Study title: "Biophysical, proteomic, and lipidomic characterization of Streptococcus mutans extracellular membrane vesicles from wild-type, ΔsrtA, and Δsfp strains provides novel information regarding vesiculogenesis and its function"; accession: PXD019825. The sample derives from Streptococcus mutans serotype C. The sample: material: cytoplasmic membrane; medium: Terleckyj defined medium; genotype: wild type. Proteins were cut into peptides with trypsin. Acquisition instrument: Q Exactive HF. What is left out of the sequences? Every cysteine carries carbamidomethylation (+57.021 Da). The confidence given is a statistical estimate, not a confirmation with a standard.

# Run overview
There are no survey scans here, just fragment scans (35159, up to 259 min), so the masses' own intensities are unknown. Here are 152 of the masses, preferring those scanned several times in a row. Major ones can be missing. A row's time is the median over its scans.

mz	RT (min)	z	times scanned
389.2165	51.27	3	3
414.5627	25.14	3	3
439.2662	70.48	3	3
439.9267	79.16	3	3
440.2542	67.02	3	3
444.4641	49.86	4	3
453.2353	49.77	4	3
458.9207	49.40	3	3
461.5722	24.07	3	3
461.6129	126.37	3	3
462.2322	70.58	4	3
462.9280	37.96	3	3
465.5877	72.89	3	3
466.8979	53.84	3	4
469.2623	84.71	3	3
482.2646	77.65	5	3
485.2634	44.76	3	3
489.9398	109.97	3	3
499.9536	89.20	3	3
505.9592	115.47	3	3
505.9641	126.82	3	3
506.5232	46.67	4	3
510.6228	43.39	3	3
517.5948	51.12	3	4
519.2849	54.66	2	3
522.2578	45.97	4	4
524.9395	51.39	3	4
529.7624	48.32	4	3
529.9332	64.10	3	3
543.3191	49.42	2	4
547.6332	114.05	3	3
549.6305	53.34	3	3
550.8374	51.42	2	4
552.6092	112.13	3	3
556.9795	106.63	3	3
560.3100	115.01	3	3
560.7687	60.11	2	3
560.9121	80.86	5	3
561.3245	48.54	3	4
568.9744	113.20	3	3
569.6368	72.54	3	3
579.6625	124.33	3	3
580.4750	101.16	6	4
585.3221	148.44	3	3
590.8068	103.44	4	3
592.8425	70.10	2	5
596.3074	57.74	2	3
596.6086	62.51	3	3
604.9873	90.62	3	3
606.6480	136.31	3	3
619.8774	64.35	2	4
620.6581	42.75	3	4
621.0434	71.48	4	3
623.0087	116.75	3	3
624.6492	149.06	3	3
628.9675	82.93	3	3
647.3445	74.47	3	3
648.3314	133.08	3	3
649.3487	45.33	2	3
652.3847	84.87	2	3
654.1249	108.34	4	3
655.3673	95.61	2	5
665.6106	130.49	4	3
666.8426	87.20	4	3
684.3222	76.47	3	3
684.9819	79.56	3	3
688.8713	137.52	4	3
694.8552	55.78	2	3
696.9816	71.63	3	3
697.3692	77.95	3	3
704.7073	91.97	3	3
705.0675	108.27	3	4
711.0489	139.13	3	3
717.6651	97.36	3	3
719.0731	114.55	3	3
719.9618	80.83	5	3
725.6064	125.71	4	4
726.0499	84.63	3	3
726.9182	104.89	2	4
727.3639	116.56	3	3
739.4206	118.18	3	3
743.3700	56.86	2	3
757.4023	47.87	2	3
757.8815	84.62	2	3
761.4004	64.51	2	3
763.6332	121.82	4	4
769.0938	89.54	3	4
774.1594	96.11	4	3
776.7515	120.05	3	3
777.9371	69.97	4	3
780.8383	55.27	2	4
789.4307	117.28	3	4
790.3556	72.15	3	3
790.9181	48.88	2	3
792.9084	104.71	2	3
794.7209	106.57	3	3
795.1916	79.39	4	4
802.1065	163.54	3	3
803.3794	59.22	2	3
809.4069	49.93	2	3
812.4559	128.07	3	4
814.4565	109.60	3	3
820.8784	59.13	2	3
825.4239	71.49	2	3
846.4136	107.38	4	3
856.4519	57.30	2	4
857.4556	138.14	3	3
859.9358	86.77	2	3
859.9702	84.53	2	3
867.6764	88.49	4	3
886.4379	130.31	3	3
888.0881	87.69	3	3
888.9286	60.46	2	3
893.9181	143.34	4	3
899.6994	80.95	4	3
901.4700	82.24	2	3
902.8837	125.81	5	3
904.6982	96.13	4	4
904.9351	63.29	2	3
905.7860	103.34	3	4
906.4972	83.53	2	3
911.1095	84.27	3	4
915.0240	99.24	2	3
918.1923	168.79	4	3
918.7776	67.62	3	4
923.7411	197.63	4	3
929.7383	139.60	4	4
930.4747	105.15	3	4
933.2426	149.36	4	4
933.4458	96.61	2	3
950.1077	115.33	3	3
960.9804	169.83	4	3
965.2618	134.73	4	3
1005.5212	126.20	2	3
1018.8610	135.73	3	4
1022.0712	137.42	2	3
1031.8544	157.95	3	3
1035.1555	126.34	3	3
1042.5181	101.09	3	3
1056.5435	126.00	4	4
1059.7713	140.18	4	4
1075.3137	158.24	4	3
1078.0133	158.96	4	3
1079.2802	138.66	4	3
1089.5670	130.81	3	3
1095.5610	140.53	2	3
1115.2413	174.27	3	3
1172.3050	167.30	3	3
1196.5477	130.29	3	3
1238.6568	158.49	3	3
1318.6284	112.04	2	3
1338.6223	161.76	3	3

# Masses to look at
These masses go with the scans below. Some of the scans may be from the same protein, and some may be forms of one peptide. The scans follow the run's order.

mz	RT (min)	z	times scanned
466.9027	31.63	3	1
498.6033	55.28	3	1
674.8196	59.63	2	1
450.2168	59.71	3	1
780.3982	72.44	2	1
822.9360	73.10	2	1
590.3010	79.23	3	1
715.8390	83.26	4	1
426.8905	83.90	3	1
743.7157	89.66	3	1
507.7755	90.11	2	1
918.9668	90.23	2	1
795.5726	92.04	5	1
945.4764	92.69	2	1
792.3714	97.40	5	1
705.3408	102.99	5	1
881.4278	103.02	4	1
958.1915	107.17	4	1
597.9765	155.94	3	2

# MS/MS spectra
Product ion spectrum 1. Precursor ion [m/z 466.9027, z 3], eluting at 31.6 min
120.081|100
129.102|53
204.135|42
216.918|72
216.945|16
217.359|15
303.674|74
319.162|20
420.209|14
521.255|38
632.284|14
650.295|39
Identified fragments: [(204.135, "y2 +GK"), (319.162, "y3 +D"), (420.209, "y4 +T"), (521.255, "y5 +T"), (650.295, "y6 +E"), (129.102, "y1-18"), (632.284, "y6-18"), (120.081, "immonium F")]
What it could be: {"LKAGMTFETTDGK": "fairly high"}
From: Elongation factor P (efp, Q8DSE7)

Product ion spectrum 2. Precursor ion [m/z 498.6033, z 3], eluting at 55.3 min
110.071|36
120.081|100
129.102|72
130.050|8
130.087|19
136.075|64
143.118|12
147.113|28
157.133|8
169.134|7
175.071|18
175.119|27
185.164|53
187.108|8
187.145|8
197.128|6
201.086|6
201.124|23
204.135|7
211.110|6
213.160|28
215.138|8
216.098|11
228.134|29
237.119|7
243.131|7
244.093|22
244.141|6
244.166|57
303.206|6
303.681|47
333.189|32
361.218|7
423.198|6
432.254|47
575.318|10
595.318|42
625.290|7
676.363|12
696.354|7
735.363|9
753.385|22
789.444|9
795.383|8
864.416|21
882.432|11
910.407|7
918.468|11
Identified fragments: [(333.189, "y3 +SRA"), (432.254, "y4 +V"), (595.318, "y5 +Y"), (696.354, "y6 +T"), (753.385, "y7 +G"), (882.432, "y8 +E"), (213.160, "b2 +LV"), (864.416, "y8-18"), (185.164, "a2"), (136.075, "immonium Y")]
What it could be: {"LVINTAEGTYVSRA": "high"}
From: Elongation factor P (efp, Q8DSE7)

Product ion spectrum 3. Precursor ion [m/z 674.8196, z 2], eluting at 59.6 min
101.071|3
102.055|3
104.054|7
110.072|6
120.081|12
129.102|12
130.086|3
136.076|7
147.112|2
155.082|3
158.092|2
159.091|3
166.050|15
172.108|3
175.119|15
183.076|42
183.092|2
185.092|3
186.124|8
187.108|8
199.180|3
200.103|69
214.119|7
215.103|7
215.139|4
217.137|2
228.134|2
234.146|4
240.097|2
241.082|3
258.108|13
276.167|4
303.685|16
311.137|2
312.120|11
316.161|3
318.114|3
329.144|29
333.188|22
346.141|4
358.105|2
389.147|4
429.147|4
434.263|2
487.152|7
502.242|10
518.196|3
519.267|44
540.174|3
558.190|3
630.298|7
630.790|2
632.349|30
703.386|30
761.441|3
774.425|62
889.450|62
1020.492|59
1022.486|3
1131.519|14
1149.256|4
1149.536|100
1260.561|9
Identified fragments: [(175.119, "y1 +R"), (276.167, "y2 +T"), (333.188, "y3 +G"), (519.267, "y4 +W"), (632.349, "y5 +I"), (703.386, "y6 +A"), (774.425, "y7 +A"), (889.450, "y8 +D"), (1020.492, "y9 +M"), (1149.536, "y10 +E"), (200.103, "b2 +AQ"), (329.144, "b3 +E"), (158.092, "y1-17"), (316.161, "y3-17"), (502.242, "y4-17"), (1131.519, "y10-18"), (1260.561, "y11-17"), (630.298, "y11-18^2+"), (630.790, "y11-17^2+"), (183.076, "b2-17"), (311.137, "b3-18"), (312.120, "b3-17"), (558.190, "b5-17"), (172.108, "a2"), (240.097, "internal QE-18"), (258.108, "internal QE"), (318.114, "internal MDA"), (389.147, "internal QEM"), (101.071, "immonium Q"), (102.055, "immonium E"), (104.054, "immonium M"), (159.091, "immonium W")]
What it could be: {"AQEMDAAIWGTR": "high"}
From: Nicotinate phosphoribosyltransferase (IGS65_005590, A0AAX1K0Z5)

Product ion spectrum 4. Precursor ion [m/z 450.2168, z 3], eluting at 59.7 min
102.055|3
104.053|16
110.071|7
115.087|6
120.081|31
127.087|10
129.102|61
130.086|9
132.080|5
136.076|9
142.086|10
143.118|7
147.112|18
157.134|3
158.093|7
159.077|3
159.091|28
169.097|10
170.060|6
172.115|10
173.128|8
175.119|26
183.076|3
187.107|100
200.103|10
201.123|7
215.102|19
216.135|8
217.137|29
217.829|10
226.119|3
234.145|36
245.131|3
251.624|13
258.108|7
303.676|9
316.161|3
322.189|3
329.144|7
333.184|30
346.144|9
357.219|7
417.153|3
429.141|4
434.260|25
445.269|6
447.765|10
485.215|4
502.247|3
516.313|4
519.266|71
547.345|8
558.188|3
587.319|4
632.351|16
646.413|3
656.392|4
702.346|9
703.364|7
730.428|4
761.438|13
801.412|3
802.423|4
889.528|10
Same neutral mass as scan 3, at another charge and at about the same time. Shared peaks include scan 3's b2, b3, y1, y3, y4 and y5.
Identified fragments: [(175.119, "y1 +R"), (333.184, "y3 +GT"), (519.266, "y4 +W"), (632.351, "y5 +I"), (200.103, "b2 +AQ"), (329.144, "b3 +E"), (158.093, "y1-17"), (316.161, "y3-17"), (251.624, "y4-17^2+"), (183.076, "b2-17"), (558.188, "b5-17"), (258.108, "internal DAA"), (102.055, "immonium E"), (104.053, "immonium M"), (159.091, "immonium W")]
What it could be: {"AQEMDAAIWGTR": "high"}
From: Nicotinate phosphoribosyltransferase (IGS65_005590, A0AAX1K0Z5)
Further peaks fit a co-eluting peptide: DVMIKDVITVSK (3+), giving y1 147.112, b2 215.102, y2 234.145, b3 346.144, y4 434.260, y5 547.345, b5 587.319, y6 646.413, b6 702.346, y7 761.438, b7 801.412, y8 889.528

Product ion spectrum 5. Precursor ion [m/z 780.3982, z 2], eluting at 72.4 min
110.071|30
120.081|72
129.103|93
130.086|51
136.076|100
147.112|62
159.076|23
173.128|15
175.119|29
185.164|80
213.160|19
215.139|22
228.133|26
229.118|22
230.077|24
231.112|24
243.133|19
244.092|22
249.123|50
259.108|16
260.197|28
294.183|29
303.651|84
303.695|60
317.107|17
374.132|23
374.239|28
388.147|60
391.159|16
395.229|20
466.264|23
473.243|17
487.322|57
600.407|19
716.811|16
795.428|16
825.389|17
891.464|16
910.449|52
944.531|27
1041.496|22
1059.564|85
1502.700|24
Identified fragments: [(147.112, "y1 +K"), (260.197, "y2 +L"), (374.239, "y3 +N"), (487.322, "y4 +L"), (600.407, "y5 +I"), (944.531, "y8 +ENT"), (1059.564, "y9 +D"), (159.076, "b2 +AS"), (388.147, "b4 +ND"), (129.103, "y1-18"), (130.086, "y1-17"), (317.107, "internal SND")]
What it could be: {"ASNDLDENTILNLK": "high"}
From: Nicotinate phosphoribosyltransferase (IGS65_005590, A0AAX1K0Z5)

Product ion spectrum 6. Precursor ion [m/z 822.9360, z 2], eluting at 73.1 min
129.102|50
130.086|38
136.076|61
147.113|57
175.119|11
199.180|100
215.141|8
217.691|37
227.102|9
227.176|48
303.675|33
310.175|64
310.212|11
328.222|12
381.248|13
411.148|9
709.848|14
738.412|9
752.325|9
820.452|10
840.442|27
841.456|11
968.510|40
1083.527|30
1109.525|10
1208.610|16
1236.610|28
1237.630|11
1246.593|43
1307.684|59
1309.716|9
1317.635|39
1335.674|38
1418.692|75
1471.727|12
Identified fragments: [(147.113, "y1 +K"), (310.175, "y2 +Y"), (1083.527, "y10"), (1246.593, "y11 +Y"), (1317.635, "y12 +A"), (1418.692, "y13 +T"), (709.848, "y13^2+"), (227.176, "b2 +LI"), (328.222, "b3 +T"), (1236.610, "b12"), (1335.674, "b13 +V"), (129.102, "y1-18"), (130.086, "y1-17"), (310.212, "b3-18"), (381.248, "b4-18"), (199.180, "a2"), (1307.684, "a13"), (136.076, "immonium Y")]
What it could be: {"LITAYDQPALGAVYK plus a sodium ion in place of a proton (+21.982 Da), site not determined": "fairly high"}
From: Nicotinate phosphoribosyltransferase (IGS65_005590, A0AAX1K0Z5)

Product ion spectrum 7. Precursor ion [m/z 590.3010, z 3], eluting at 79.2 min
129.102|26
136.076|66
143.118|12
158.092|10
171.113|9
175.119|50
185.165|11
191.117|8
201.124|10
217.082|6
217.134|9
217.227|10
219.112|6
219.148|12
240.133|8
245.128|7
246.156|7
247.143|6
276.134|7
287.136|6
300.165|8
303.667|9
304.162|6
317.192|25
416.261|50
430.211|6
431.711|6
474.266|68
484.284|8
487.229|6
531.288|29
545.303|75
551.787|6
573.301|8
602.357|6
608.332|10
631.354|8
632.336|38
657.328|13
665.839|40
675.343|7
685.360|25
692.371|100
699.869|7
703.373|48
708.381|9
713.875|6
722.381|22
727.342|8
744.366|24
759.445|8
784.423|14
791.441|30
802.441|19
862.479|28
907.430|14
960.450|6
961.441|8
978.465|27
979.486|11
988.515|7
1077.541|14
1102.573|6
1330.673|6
Identified fragments: [(175.119, "y1 +R"), (304.162, "y2 +E"), (474.266, "y4 +GL"), (545.303, "y5 +A"), (692.371, "y6 +F"), (791.441, "y7 +V"), (862.479, "y8 +A"), (573.301, "b5"), (744.366, "b7 +NG"), (907.430, "b8 +Y"), (978.465, "b9 +A"), (1077.541, "b10 +V"), (158.092, "y1-17"), (287.136, "y2-17"), (675.343, "y6-17"), (240.133, "b2-18"), (727.342, "b7-17"), (960.450, "b9-18"), (961.441, "b9-17"), (143.118, "internal AV-28"), (171.113, "internal AV"), (191.117, "internal FA-28"), (217.134, "internal PF-28"), (219.112, "internal FA"), (219.148, "internal VF-28"), (245.128, "internal PF"), (247.143, "internal VF"), (276.134, "internal FAG"), (430.211, "internal PFAN"), (487.229, "internal PFANG"), (136.076, "immonium Y")]
What it could be: {"KEPFANGYAVFAGLER": "fairly high"}
From: Nicotinate phosphoribosyltransferase (IGS65_005590, A0AAX1K0Z5)
Further peaks fit a co-eluting peptide: VLRDFKNDNLDILVATDVAAR (4+), giving y2 246.156, y3 317.192, y4 416.261, b4 484.284, y5 531.288, b5 631.354, y6 632.336, y7 703.373, b6 759.445, y8 802.441, b8 988.515, b11 1330.673

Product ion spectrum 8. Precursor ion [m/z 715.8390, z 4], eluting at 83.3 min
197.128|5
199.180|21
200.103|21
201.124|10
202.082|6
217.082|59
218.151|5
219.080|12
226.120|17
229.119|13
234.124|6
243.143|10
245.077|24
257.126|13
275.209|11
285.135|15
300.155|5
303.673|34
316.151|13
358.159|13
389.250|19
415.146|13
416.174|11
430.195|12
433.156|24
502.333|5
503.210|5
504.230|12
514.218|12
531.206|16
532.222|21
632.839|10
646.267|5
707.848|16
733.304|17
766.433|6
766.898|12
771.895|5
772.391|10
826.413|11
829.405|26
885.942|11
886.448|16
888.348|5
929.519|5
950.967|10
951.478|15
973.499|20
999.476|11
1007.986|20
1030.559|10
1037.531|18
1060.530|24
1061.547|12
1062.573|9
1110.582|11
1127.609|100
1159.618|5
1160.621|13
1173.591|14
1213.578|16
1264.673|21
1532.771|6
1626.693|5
Identified fragments: [(275.209, "y2 +KK"), (389.250, "y3 +N"), (502.333, "y4 +I"), (766.433, "y6 +TY"), (929.519, "y7 +Y"), (1030.559, "y8 +T"), (1127.609, "y9 +P"), (1264.673, "y10 +H"), (632.839, "y10^2+"), (771.895, "y12^2+ +MF"), (829.405, "y13^2+ +D"), (885.942, "y14^2+ +I"), (1007.986, "y16^2+ +DE"), (217.082, "b2 +TD"), (433.156, "b4 +TD"), (532.222, "b5 +V"), (646.267, "b6 +N"), (733.304, "b7 +S"), (1110.582, "y9-17"), (999.476, "y16-17^2+"), (415.146, "b4-18"), (514.218, "b5-18"), (504.230, "a5"), (201.124, "internal SL"), (202.082, "internal NS"), (229.119, "internal LD"), (243.143, "internal NK"), (245.077, "internal DE"), (285.135, "internal FH"), (316.151, "internal TDV"), (358.159, "internal LDE"), (416.174, "internal MFH"), (430.195, "internal TDVN"), (531.206, "internal DMFH"), (886.448, "y14^2+ M+1")]
What it could be: {"TDTDVNSLDEIDMFHPTYTYINKK": "high"}
From: Nicotinate phosphoribosyltransferase (IGS65_005590, A0AAX1K0Z5)

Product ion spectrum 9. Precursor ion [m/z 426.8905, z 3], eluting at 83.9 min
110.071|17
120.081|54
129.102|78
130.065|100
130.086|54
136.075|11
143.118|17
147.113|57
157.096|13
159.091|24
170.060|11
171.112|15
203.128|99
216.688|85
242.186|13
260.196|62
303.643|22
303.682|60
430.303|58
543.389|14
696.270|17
Identified fragments: -
What it could be: none found

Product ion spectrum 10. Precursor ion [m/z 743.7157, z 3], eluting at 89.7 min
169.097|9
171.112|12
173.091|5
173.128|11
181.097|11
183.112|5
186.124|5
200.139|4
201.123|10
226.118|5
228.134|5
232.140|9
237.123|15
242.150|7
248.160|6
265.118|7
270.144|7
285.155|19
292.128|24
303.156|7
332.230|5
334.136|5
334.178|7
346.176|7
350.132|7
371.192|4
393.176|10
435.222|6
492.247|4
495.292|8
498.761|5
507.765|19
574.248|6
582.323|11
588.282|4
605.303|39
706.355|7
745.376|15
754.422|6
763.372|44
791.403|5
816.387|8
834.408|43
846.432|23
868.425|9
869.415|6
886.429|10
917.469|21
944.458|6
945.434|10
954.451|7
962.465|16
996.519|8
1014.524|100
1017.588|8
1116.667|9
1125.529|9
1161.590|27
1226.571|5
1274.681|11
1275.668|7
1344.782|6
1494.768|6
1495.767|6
Identified fragments: [(706.355, "y12^2+"), (763.372, "y13^2+ +N"), (917.469, "b8"), (1274.681, "b11 +IFP"), (574.248, "y5-18"), (962.465, "b17-17^2+")]
What it could be: {"KFEIGENVIFPVTYESSNR": "very low", "TSGVAVIEGNNPSLRLNDTDR isolated at M+1": "very low", "M[Oxidation]TPNKEDYLKIIYELGER isolated at M+1": "very low"}
Another sequence also explains some of the peaks.
From: Uncharacterized protein (SMU_1762c, Q8DSL8), if the peptide is right
Further peaks fit a co-eluting peptide: GINLQEVSYTYQAGTPFEGR (3+), giving b2 171.112, y2 232.140, b3 285.155, y5 605.303, y8 834.408, y10 1125.529

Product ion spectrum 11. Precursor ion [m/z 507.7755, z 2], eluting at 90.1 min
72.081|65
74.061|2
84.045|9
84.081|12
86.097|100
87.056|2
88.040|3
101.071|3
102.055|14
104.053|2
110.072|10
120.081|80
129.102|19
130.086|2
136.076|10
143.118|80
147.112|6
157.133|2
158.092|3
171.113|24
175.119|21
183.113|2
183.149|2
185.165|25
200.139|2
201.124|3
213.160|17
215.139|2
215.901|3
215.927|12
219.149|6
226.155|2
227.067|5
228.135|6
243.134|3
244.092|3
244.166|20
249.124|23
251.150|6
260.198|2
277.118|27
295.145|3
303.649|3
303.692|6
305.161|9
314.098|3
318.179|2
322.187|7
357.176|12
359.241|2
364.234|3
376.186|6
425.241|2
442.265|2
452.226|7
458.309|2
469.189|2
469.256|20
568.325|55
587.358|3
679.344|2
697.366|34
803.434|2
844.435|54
Identified fragments: [(175.119, "y1 +R"), (322.187, "y2 +F"), (469.256, "y3 +F"), (568.325, "y4 +V"), (697.366, "y5 +E"), (844.435, "y6 +F"), (171.113, "b2 +AV"), (318.179, "b3 +F"), (158.092, "y1-17"), (305.161, "y2-17"), (452.226, "y3-17"), (143.118, "a2"), (249.124, "internal FE-28"), (277.118, "internal FE"), (295.145, "internal FF"), (376.186, "internal VFE"), (72.081, "immonium V"), (84.045, "immonium E-18"), (102.055, "immonium E"), (120.081, "immonium F")]
What it could be: {"AVFEVFFR": "high"}
From: Nicotinate phosphoribosyltransferase (IGS65_005590, A0AAX1K0Z5)

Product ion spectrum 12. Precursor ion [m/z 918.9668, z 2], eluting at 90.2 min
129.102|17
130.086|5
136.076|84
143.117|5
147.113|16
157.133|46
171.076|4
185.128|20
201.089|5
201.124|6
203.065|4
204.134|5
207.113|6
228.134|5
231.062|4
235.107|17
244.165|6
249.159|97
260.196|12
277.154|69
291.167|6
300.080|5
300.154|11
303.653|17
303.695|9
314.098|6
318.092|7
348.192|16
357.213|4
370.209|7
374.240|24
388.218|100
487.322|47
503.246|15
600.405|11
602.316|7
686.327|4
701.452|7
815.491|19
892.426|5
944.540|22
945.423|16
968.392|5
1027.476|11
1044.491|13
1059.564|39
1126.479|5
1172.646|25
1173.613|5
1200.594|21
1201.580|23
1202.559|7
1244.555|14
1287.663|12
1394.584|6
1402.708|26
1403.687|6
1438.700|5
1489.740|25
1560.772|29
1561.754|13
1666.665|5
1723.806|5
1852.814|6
Compared with scan 5, the neutral mass is about 277.14 Da heavier. Shared peaks include scan 5's y1, y2, y3, y4, y5, y8 and y9.
Identified fragments: [(147.113, "y1 +K"), (260.196, "y2 +L"), (374.240, "y3 +N"), (487.322, "y4 +L"), (600.405, "y5 +I"), (701.452, "y6 +T"), (815.491, "y7 +N"), (944.540, "y8 +E"), (1059.564, "y9 +D"), (1172.646, "y10 +L"), (1287.663, "y11 +D"), (1402.708, "y12 +N[Deamidated]"), (1489.740, "y13 +S"), (1560.772, "y14 +A"), (277.154, "b2 +IY"), (348.192, "b3 +A"), (129.102, "y1-18"), (130.086, "y1-17"), (357.213, "y3-17"), (249.159, "a2"), (203.065, "internal SN[Deamidated]"), (207.113, "internal YA-28"), (228.134, "internal LN"), (231.062, "internal N[Deamidated]D"), (235.107, "internal YA"), (300.080, "internal SN[Deamidated]D-18"), (318.092, "internal SN[Deamidated]D"), (136.076, "immonium Y")]
What it could be: {"IYASN[Deamidated]DLDENTILNLK": "high"}
From: Nicotinate phosphoribosyltransferase (IGS65_005590, A0AAX1K0Z5)

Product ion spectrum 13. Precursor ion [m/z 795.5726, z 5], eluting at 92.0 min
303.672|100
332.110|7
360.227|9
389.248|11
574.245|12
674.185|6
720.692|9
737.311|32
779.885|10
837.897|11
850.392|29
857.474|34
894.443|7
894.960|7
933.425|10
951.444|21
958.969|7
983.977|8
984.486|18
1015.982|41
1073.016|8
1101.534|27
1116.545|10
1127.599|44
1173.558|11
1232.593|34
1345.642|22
Identified fragments: [(389.248, "y3 +NKK"), (1127.599, "y9"), (779.885, "y12^2+ +M[Oxidation]FH"), (1015.982, "y16^2+"), (574.245, "b6"), (737.311, "b7 +Y"), (850.392, "b8 +I"), (951.444, "b9 +T"), (983.977, "y16-64^2+"), (933.425, "b9-18"), (332.110, "internal DTD")]
What it could be: {"GKSEGDYITFTDTDVNSLDEIDM[Oxidation]FHPTYTYINKK": "low"}
From: Nicotinate phosphoribosyltransferase (IGS65_005590, A0AAX1K0Z5), if the peptide is right

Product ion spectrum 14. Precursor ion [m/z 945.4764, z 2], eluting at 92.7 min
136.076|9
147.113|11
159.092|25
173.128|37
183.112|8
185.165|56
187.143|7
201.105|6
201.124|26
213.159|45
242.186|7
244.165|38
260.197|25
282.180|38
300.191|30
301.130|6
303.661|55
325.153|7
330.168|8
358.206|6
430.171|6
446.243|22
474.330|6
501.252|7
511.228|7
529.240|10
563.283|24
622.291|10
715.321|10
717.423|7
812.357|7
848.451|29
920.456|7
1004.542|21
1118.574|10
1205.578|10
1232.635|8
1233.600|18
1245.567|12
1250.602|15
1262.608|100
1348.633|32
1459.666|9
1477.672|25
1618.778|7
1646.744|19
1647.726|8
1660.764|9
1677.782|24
Identified fragments: [(260.197, "y2 +KL"), (474.330, "y4 +TI"), (717.423, "y6 +QD"), (848.451, "y7 +M"), (1004.542, "y9 +GV"), (1118.574, "y10 +N"), (1233.600, "y11 +D"), (1348.633, "y12 +D"), (1477.672, "y13 +E"), (1677.782, "y15 +SI"), (213.159, "b2 +IV"), (300.191, "b3 +S"), (242.186, "y2-18"), (1459.666, "y13-18"), (1660.764, "y15-17"), (282.180, "b3-18"), (185.165, "a2"), (173.128, "internal SI-28"), (183.112, "internal SI-18"), (201.124, "internal SI")]
What it could be: {"IVSIEDDNGVMQDTIKL": "high"}
From: Nicotinate phosphoribosyltransferase (IGS65_005590, A0AAX1K0Z5)

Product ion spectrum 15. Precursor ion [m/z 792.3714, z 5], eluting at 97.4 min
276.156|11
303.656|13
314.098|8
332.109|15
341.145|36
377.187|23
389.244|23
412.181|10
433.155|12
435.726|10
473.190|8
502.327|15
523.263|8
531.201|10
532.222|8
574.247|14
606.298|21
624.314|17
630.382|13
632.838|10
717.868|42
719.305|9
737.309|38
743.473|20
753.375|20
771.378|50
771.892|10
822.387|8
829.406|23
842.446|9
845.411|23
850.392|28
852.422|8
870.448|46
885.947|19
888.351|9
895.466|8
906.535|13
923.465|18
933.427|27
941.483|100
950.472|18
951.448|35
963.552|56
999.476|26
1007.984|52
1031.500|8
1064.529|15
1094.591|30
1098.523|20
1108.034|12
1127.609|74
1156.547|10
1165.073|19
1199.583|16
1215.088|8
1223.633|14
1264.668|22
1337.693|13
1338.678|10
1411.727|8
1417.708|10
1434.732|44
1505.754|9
Against scan 8, the neutral mass is about 1097.49 Da heavier. Recurring here: scan 8's y4, y9, y10, y10^2+, y12^2+, y13^2+, y14^2+ and y16^2+.
Identified fragments: [(502.327, "y4"), (1127.609, "y9"), (1264.668, "y10 +H"), (632.838, "y10^2+"), (1411.727, "y11 +F"), (771.892, "y12^2+ +M"), (829.406, "y13^2+ +D"), (885.947, "y14^2+ +I"), (950.472, "y15^2+ +E"), (1007.984, "y16^2+ +D"), (1064.529, "y17^2+ +L"), (1108.034, "y18^2+ +S"), (1165.073, "y19^2+ +N"), (574.247, "b6"), (737.309, "b7 +Y"), (850.392, "b8 +I"), (951.448, "b9 +T"), (1098.523, "b10 +F"), (999.476, "y16-17^2+"), (1156.547, "y19-17^2+"), (719.305, "b7-18"), (933.427, "b9-18"), (314.098, "internal DTD-18"), (332.109, "internal DTD"), (433.155, "internal TDTD"), (473.190, "internal DEID"), (531.201, "internal DMFH")]
What it could be: {"GKSEGDYITFTDTDVNSLDEIDMFHPTYTYINKK": "high"}
From: Nicotinate phosphoribosyltransferase (IGS65_005590, A0AAX1K0Z5)
Further peaks fit a co-eluting peptide: HGQSITFVAPNEMGYLQIIEK (3+), giving y2 276.156, b5 523.263, b6 624.314, y5 630.382, b7 771.378, b8 870.448, y7 906.535, b9 941.483, y8 963.552, y9 1094.591, y10 1223.633, y12 1434.732

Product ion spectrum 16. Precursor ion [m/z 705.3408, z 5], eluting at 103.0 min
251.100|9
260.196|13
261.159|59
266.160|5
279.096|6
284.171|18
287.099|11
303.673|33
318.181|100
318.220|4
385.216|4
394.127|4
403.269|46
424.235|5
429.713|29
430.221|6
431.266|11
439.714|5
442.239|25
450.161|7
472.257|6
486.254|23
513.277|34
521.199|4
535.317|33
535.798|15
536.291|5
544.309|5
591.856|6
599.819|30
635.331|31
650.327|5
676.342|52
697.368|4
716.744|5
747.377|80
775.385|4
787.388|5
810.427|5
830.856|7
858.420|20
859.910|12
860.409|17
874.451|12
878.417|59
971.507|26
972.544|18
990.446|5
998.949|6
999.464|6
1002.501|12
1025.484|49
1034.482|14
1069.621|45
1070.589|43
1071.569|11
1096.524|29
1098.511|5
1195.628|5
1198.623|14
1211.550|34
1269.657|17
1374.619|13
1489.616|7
Identified fragments: [(284.171, "y2 +HK"), (385.216, "y3 +T"), (442.239, "y4 +G"), (513.277, "y5 +A"), (676.342, "y6 +Y"), (747.377, "y7 +A"), (878.417, "y8 +M"), (439.714, "y8^2+"), (1025.484, "y9 +F"), (1096.524, "y10 +A"), (1211.550, "y11 +D"), (1374.619, "y12 +Y"), (830.856, "y15^2+ +GND"), (261.159, "b2 +LF"), (318.181, "b3 +G"), (431.266, "b4 +I"), (266.160, "y2-18"), (424.235, "y4-18"), (860.409, "y8-18"), (403.269, "a4"), (251.100, "internal DY-28"), (279.096, "internal DY"), (287.099, "internal GND"), (394.127, "internal DYD"), (450.161, "internal YGND")]
What it could be: {"LFGIPVSGTHAHALVQAYGNDYDAFMAYAGTHK": "high"}
From: Nicotinate phosphoribosyltransferase (IGS65_005590, A0AAX1K0Z5)

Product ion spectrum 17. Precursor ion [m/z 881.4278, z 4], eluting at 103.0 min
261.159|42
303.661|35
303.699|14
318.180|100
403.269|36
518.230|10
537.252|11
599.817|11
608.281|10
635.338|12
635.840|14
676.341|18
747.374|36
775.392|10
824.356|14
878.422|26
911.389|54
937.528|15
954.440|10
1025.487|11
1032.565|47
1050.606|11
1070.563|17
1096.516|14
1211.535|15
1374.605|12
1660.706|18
Same neutral mass as scan 16, in a different charge state and at about the same time. Recurring here: scan 16's b3, y6, y7, y8, y9, y10, y11 and y12.
Identified fragments: [(676.341, "y6"), (747.374, "y7 +A"), (878.422, "y8 +M"), (1025.487, "y9 +F"), (1096.516, "y10 +A"), (1211.535, "y11 +D"), (1374.605, "y12 +Y"), (1660.706, "y15 +GND"), (261.159, "b2 +LF"), (318.180, "b3 +G"), (635.840, "b13-18^2+")]
What it could be: {"LFGIPVSGTHAHALVQAYGNDYDAFMAYAGTHK": "fairly high"}
From: Nicotinate phosphoribosyltransferase (IGS65_005590, A0AAX1K0Z5)

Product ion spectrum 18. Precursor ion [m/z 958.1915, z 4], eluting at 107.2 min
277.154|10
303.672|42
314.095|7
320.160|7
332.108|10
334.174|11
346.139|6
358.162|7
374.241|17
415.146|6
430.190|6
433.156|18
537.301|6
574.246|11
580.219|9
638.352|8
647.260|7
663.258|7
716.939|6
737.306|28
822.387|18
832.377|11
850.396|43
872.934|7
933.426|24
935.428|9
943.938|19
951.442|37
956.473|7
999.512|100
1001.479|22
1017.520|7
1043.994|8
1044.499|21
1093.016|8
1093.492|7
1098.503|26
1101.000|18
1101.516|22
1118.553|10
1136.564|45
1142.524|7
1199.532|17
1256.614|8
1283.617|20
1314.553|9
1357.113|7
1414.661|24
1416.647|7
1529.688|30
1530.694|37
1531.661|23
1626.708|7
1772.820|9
Against scan 15, the neutral mass is about 128.08 Da lighter. Recurring here: scan 15's b6, b7, b8, b9 and b10. Moved by the same mass, divided by the ion's charge: that scan's y4 to 374.241 (y3 here), y9 to 999.512 (y8 here), y10 to 1136.564 (y9 here), y11 to 1283.617 (y10 here), y16^2+ to 943.938 (y15^2+ here).
Identified fragments: [(374.241, "y3 +INK"), (537.301, "y4 +Y"), (638.352, "y5 +T"), (999.512, "y8 +PTY"), (1136.564, "y9 +H"), (1283.617, "y10 +F"), (1414.661, "y11 +M"), (1529.688, "y12 +D"), (943.938, "y15^2+ +DEI"), (1043.994, "y17^2+ +SL"), (1101.000, "y18^2+ +N"), (574.246, "b6"), (737.306, "b7 +Y"), (850.396, "b8 +I"), (951.442, "b9 +T"), (1098.503, "b10 +F"), (1118.553, "y9-18"), (935.428, "y15-17^2+"), (832.377, "b8-18"), (933.426, "b9-18"), (1142.524, "b21-17^2+"), (1199.532, "b22-18^2+"), (277.154, "internal YI"), (314.095, "internal DTD-18"), (332.108, "internal DTD"), (358.162, "internal LDE"), (430.190, "internal TDVN"), (433.156, "internal TDTD"), (1530.694, "y12 M+1")]
What it could be: {"GKSEGDYITFTDTDVNSLDEIDMFHPTYTYINK": "high"}
From: Nicotinate phosphoribosyltransferase (IGS65_005590, A0AAX1K0Z5)

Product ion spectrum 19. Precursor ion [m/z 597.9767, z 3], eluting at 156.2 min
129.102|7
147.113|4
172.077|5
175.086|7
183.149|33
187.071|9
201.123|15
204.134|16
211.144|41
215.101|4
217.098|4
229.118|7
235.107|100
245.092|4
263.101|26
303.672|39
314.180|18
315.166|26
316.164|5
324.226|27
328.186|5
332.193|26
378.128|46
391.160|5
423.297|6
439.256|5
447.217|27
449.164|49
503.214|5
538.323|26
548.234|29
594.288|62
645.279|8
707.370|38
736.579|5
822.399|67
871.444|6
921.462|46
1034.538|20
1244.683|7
Identified fragments: [(147.113, "y1 +K"), (204.134, "y2 +G"), (332.193, "y3 +Q"), (447.217, "y4 +D"), (594.288, "y5 +F"), (707.370, "y6 +I"), (822.399, "y7 +D"), (921.462, "y8 +V"), (1034.538, "y9 +L"), (1244.683, "y11 +PL"), (263.101, "b2 +DF"), (378.128, "b3 +D"), (449.164, "b4 +A"), (548.234, "b5 +V"), (645.279, "b6 +P"), (871.444, "b8 +LL"), (129.102, "y1-18"), (314.180, "y3-18"), (315.166, "y3-17"), (245.092, "b2-18"), (235.107, "a2"), (183.149, "internal PL-28"), (187.071, "internal DA"), (201.123, "internal DI-28"), (211.144, "internal PL"), (215.101, "internal VD"), (229.118, "internal DI"), (324.226, "internal PLL"), (328.186, "internal LVD"), (391.160, "internal FDQ"), (423.297, "internal VPLL"), (538.323, "internal PLLVD")]
What it could be: {"DFDAVPLLVDIFDQGK": "high"}
From: Nicotinate phosphoribosyltransferase (IGS65_005590, A0AAX1K0Z5)

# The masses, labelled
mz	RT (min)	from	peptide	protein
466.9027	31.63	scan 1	LKAGMTFETTDGK	efp
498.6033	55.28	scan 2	LVINTAEGTYVSRA	efp
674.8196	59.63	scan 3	AQEMDAAIWGTR	Nicotinate phosphoribosyltransferase (A0AAX1K0Z5)
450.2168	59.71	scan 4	AQEMDAAIWGTR	Nicotinate phosphoribosyltransferase (A0AAX1K0Z5)
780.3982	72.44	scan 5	ASNDLDENTILNLK	Nicotinate phosphoribosyltransferase (A0AAX1K0Z5)
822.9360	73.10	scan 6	LITAYDQPALGAVYK and a sodium ion in place of a proton (+21.982 Da), position not fixed by the fragments	Nicotinate phosphoribosyltransferase (A0AAX1K0Z5)
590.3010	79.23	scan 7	KEPFANGYAVFAGLER	Nicotinate phosphoribosyltransferase (A0AAX1K0Z5)
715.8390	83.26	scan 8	TDTDVNSLDEIDMFHPTYTYINKK	Nicotinate phosphoribosyltransferase (A0AAX1K0Z5)
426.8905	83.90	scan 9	unassigned	-
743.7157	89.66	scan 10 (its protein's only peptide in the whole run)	KFEIGENVIFPVTYESSNR (only a guess)	Uncharacterized protein (Q8DSL8), if the peptide is right (rests on one peptide)
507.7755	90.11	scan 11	AVFEVFFR	Nicotinate phosphoribosyltransferase (A0AAX1K0Z5)
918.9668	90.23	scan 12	IYASN[Deamidated]DLDENTILNLK	Nicotinate phosphoribosyltransferase (A0AAX1K0Z5)
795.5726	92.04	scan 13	GKSEGDYITFTDTDVNSLDEIDM[Oxidation]FHPTYTYINKK (uncertain)	Nicotinate phosphoribosyltransferase (A0AAX1K0Z5), if the peptide is right
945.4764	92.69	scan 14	IVSIEDDNGVMQDTIKL	Nicotinate phosphoribosyltransferase (A0AAX1K0Z5)
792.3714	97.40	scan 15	GKSEGDYITFTDTDVNSLDEIDMFHPTYTYINKK	Nicotinate phosphoribosyltransferase (A0AAX1K0Z5)
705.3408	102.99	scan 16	LFGIPVSGTHAHALVQAYGNDYDAFMAYAGTHK	Nicotinate phosphoribosyltransferase (A0AAX1K0Z5)
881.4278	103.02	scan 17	LFGIPVSGTHAHALVQAYGNDYDAFMAYAGTHK	Nicotinate phosphoribosyltransferase (A0AAX1K0Z5)
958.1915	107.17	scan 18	GKSEGDYITFTDTDVNSLDEIDMFHPTYTYINK	Nicotinate phosphoribosyltransferase (A0AAX1K0Z5)
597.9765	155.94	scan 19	DFDAVPLLVDIFDQGK	Nicotinate phosphoribosyltransferase (A0AAX1K0Z5)

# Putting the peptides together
- Scans 1 and 2: 2 peptides of Elongation factor P (efp, Q8DSE7). These scans cover residues 7-19 and 173-186 of its 186 residues.
- Scans 3, 4, 5, 6, 7, 8, 11, 12, 14, 15, 16, 17, 18 and 19: 12 peptides of Nicotinate phosphoribosyltransferase (IGS65_005590, A0AAX1K0Z5). These scans cover residues 32-55, 161-172, 190-222, 285-300, 315-346, 370-403 and 406-421 of its 486 residues. Scan 13 may belong here too.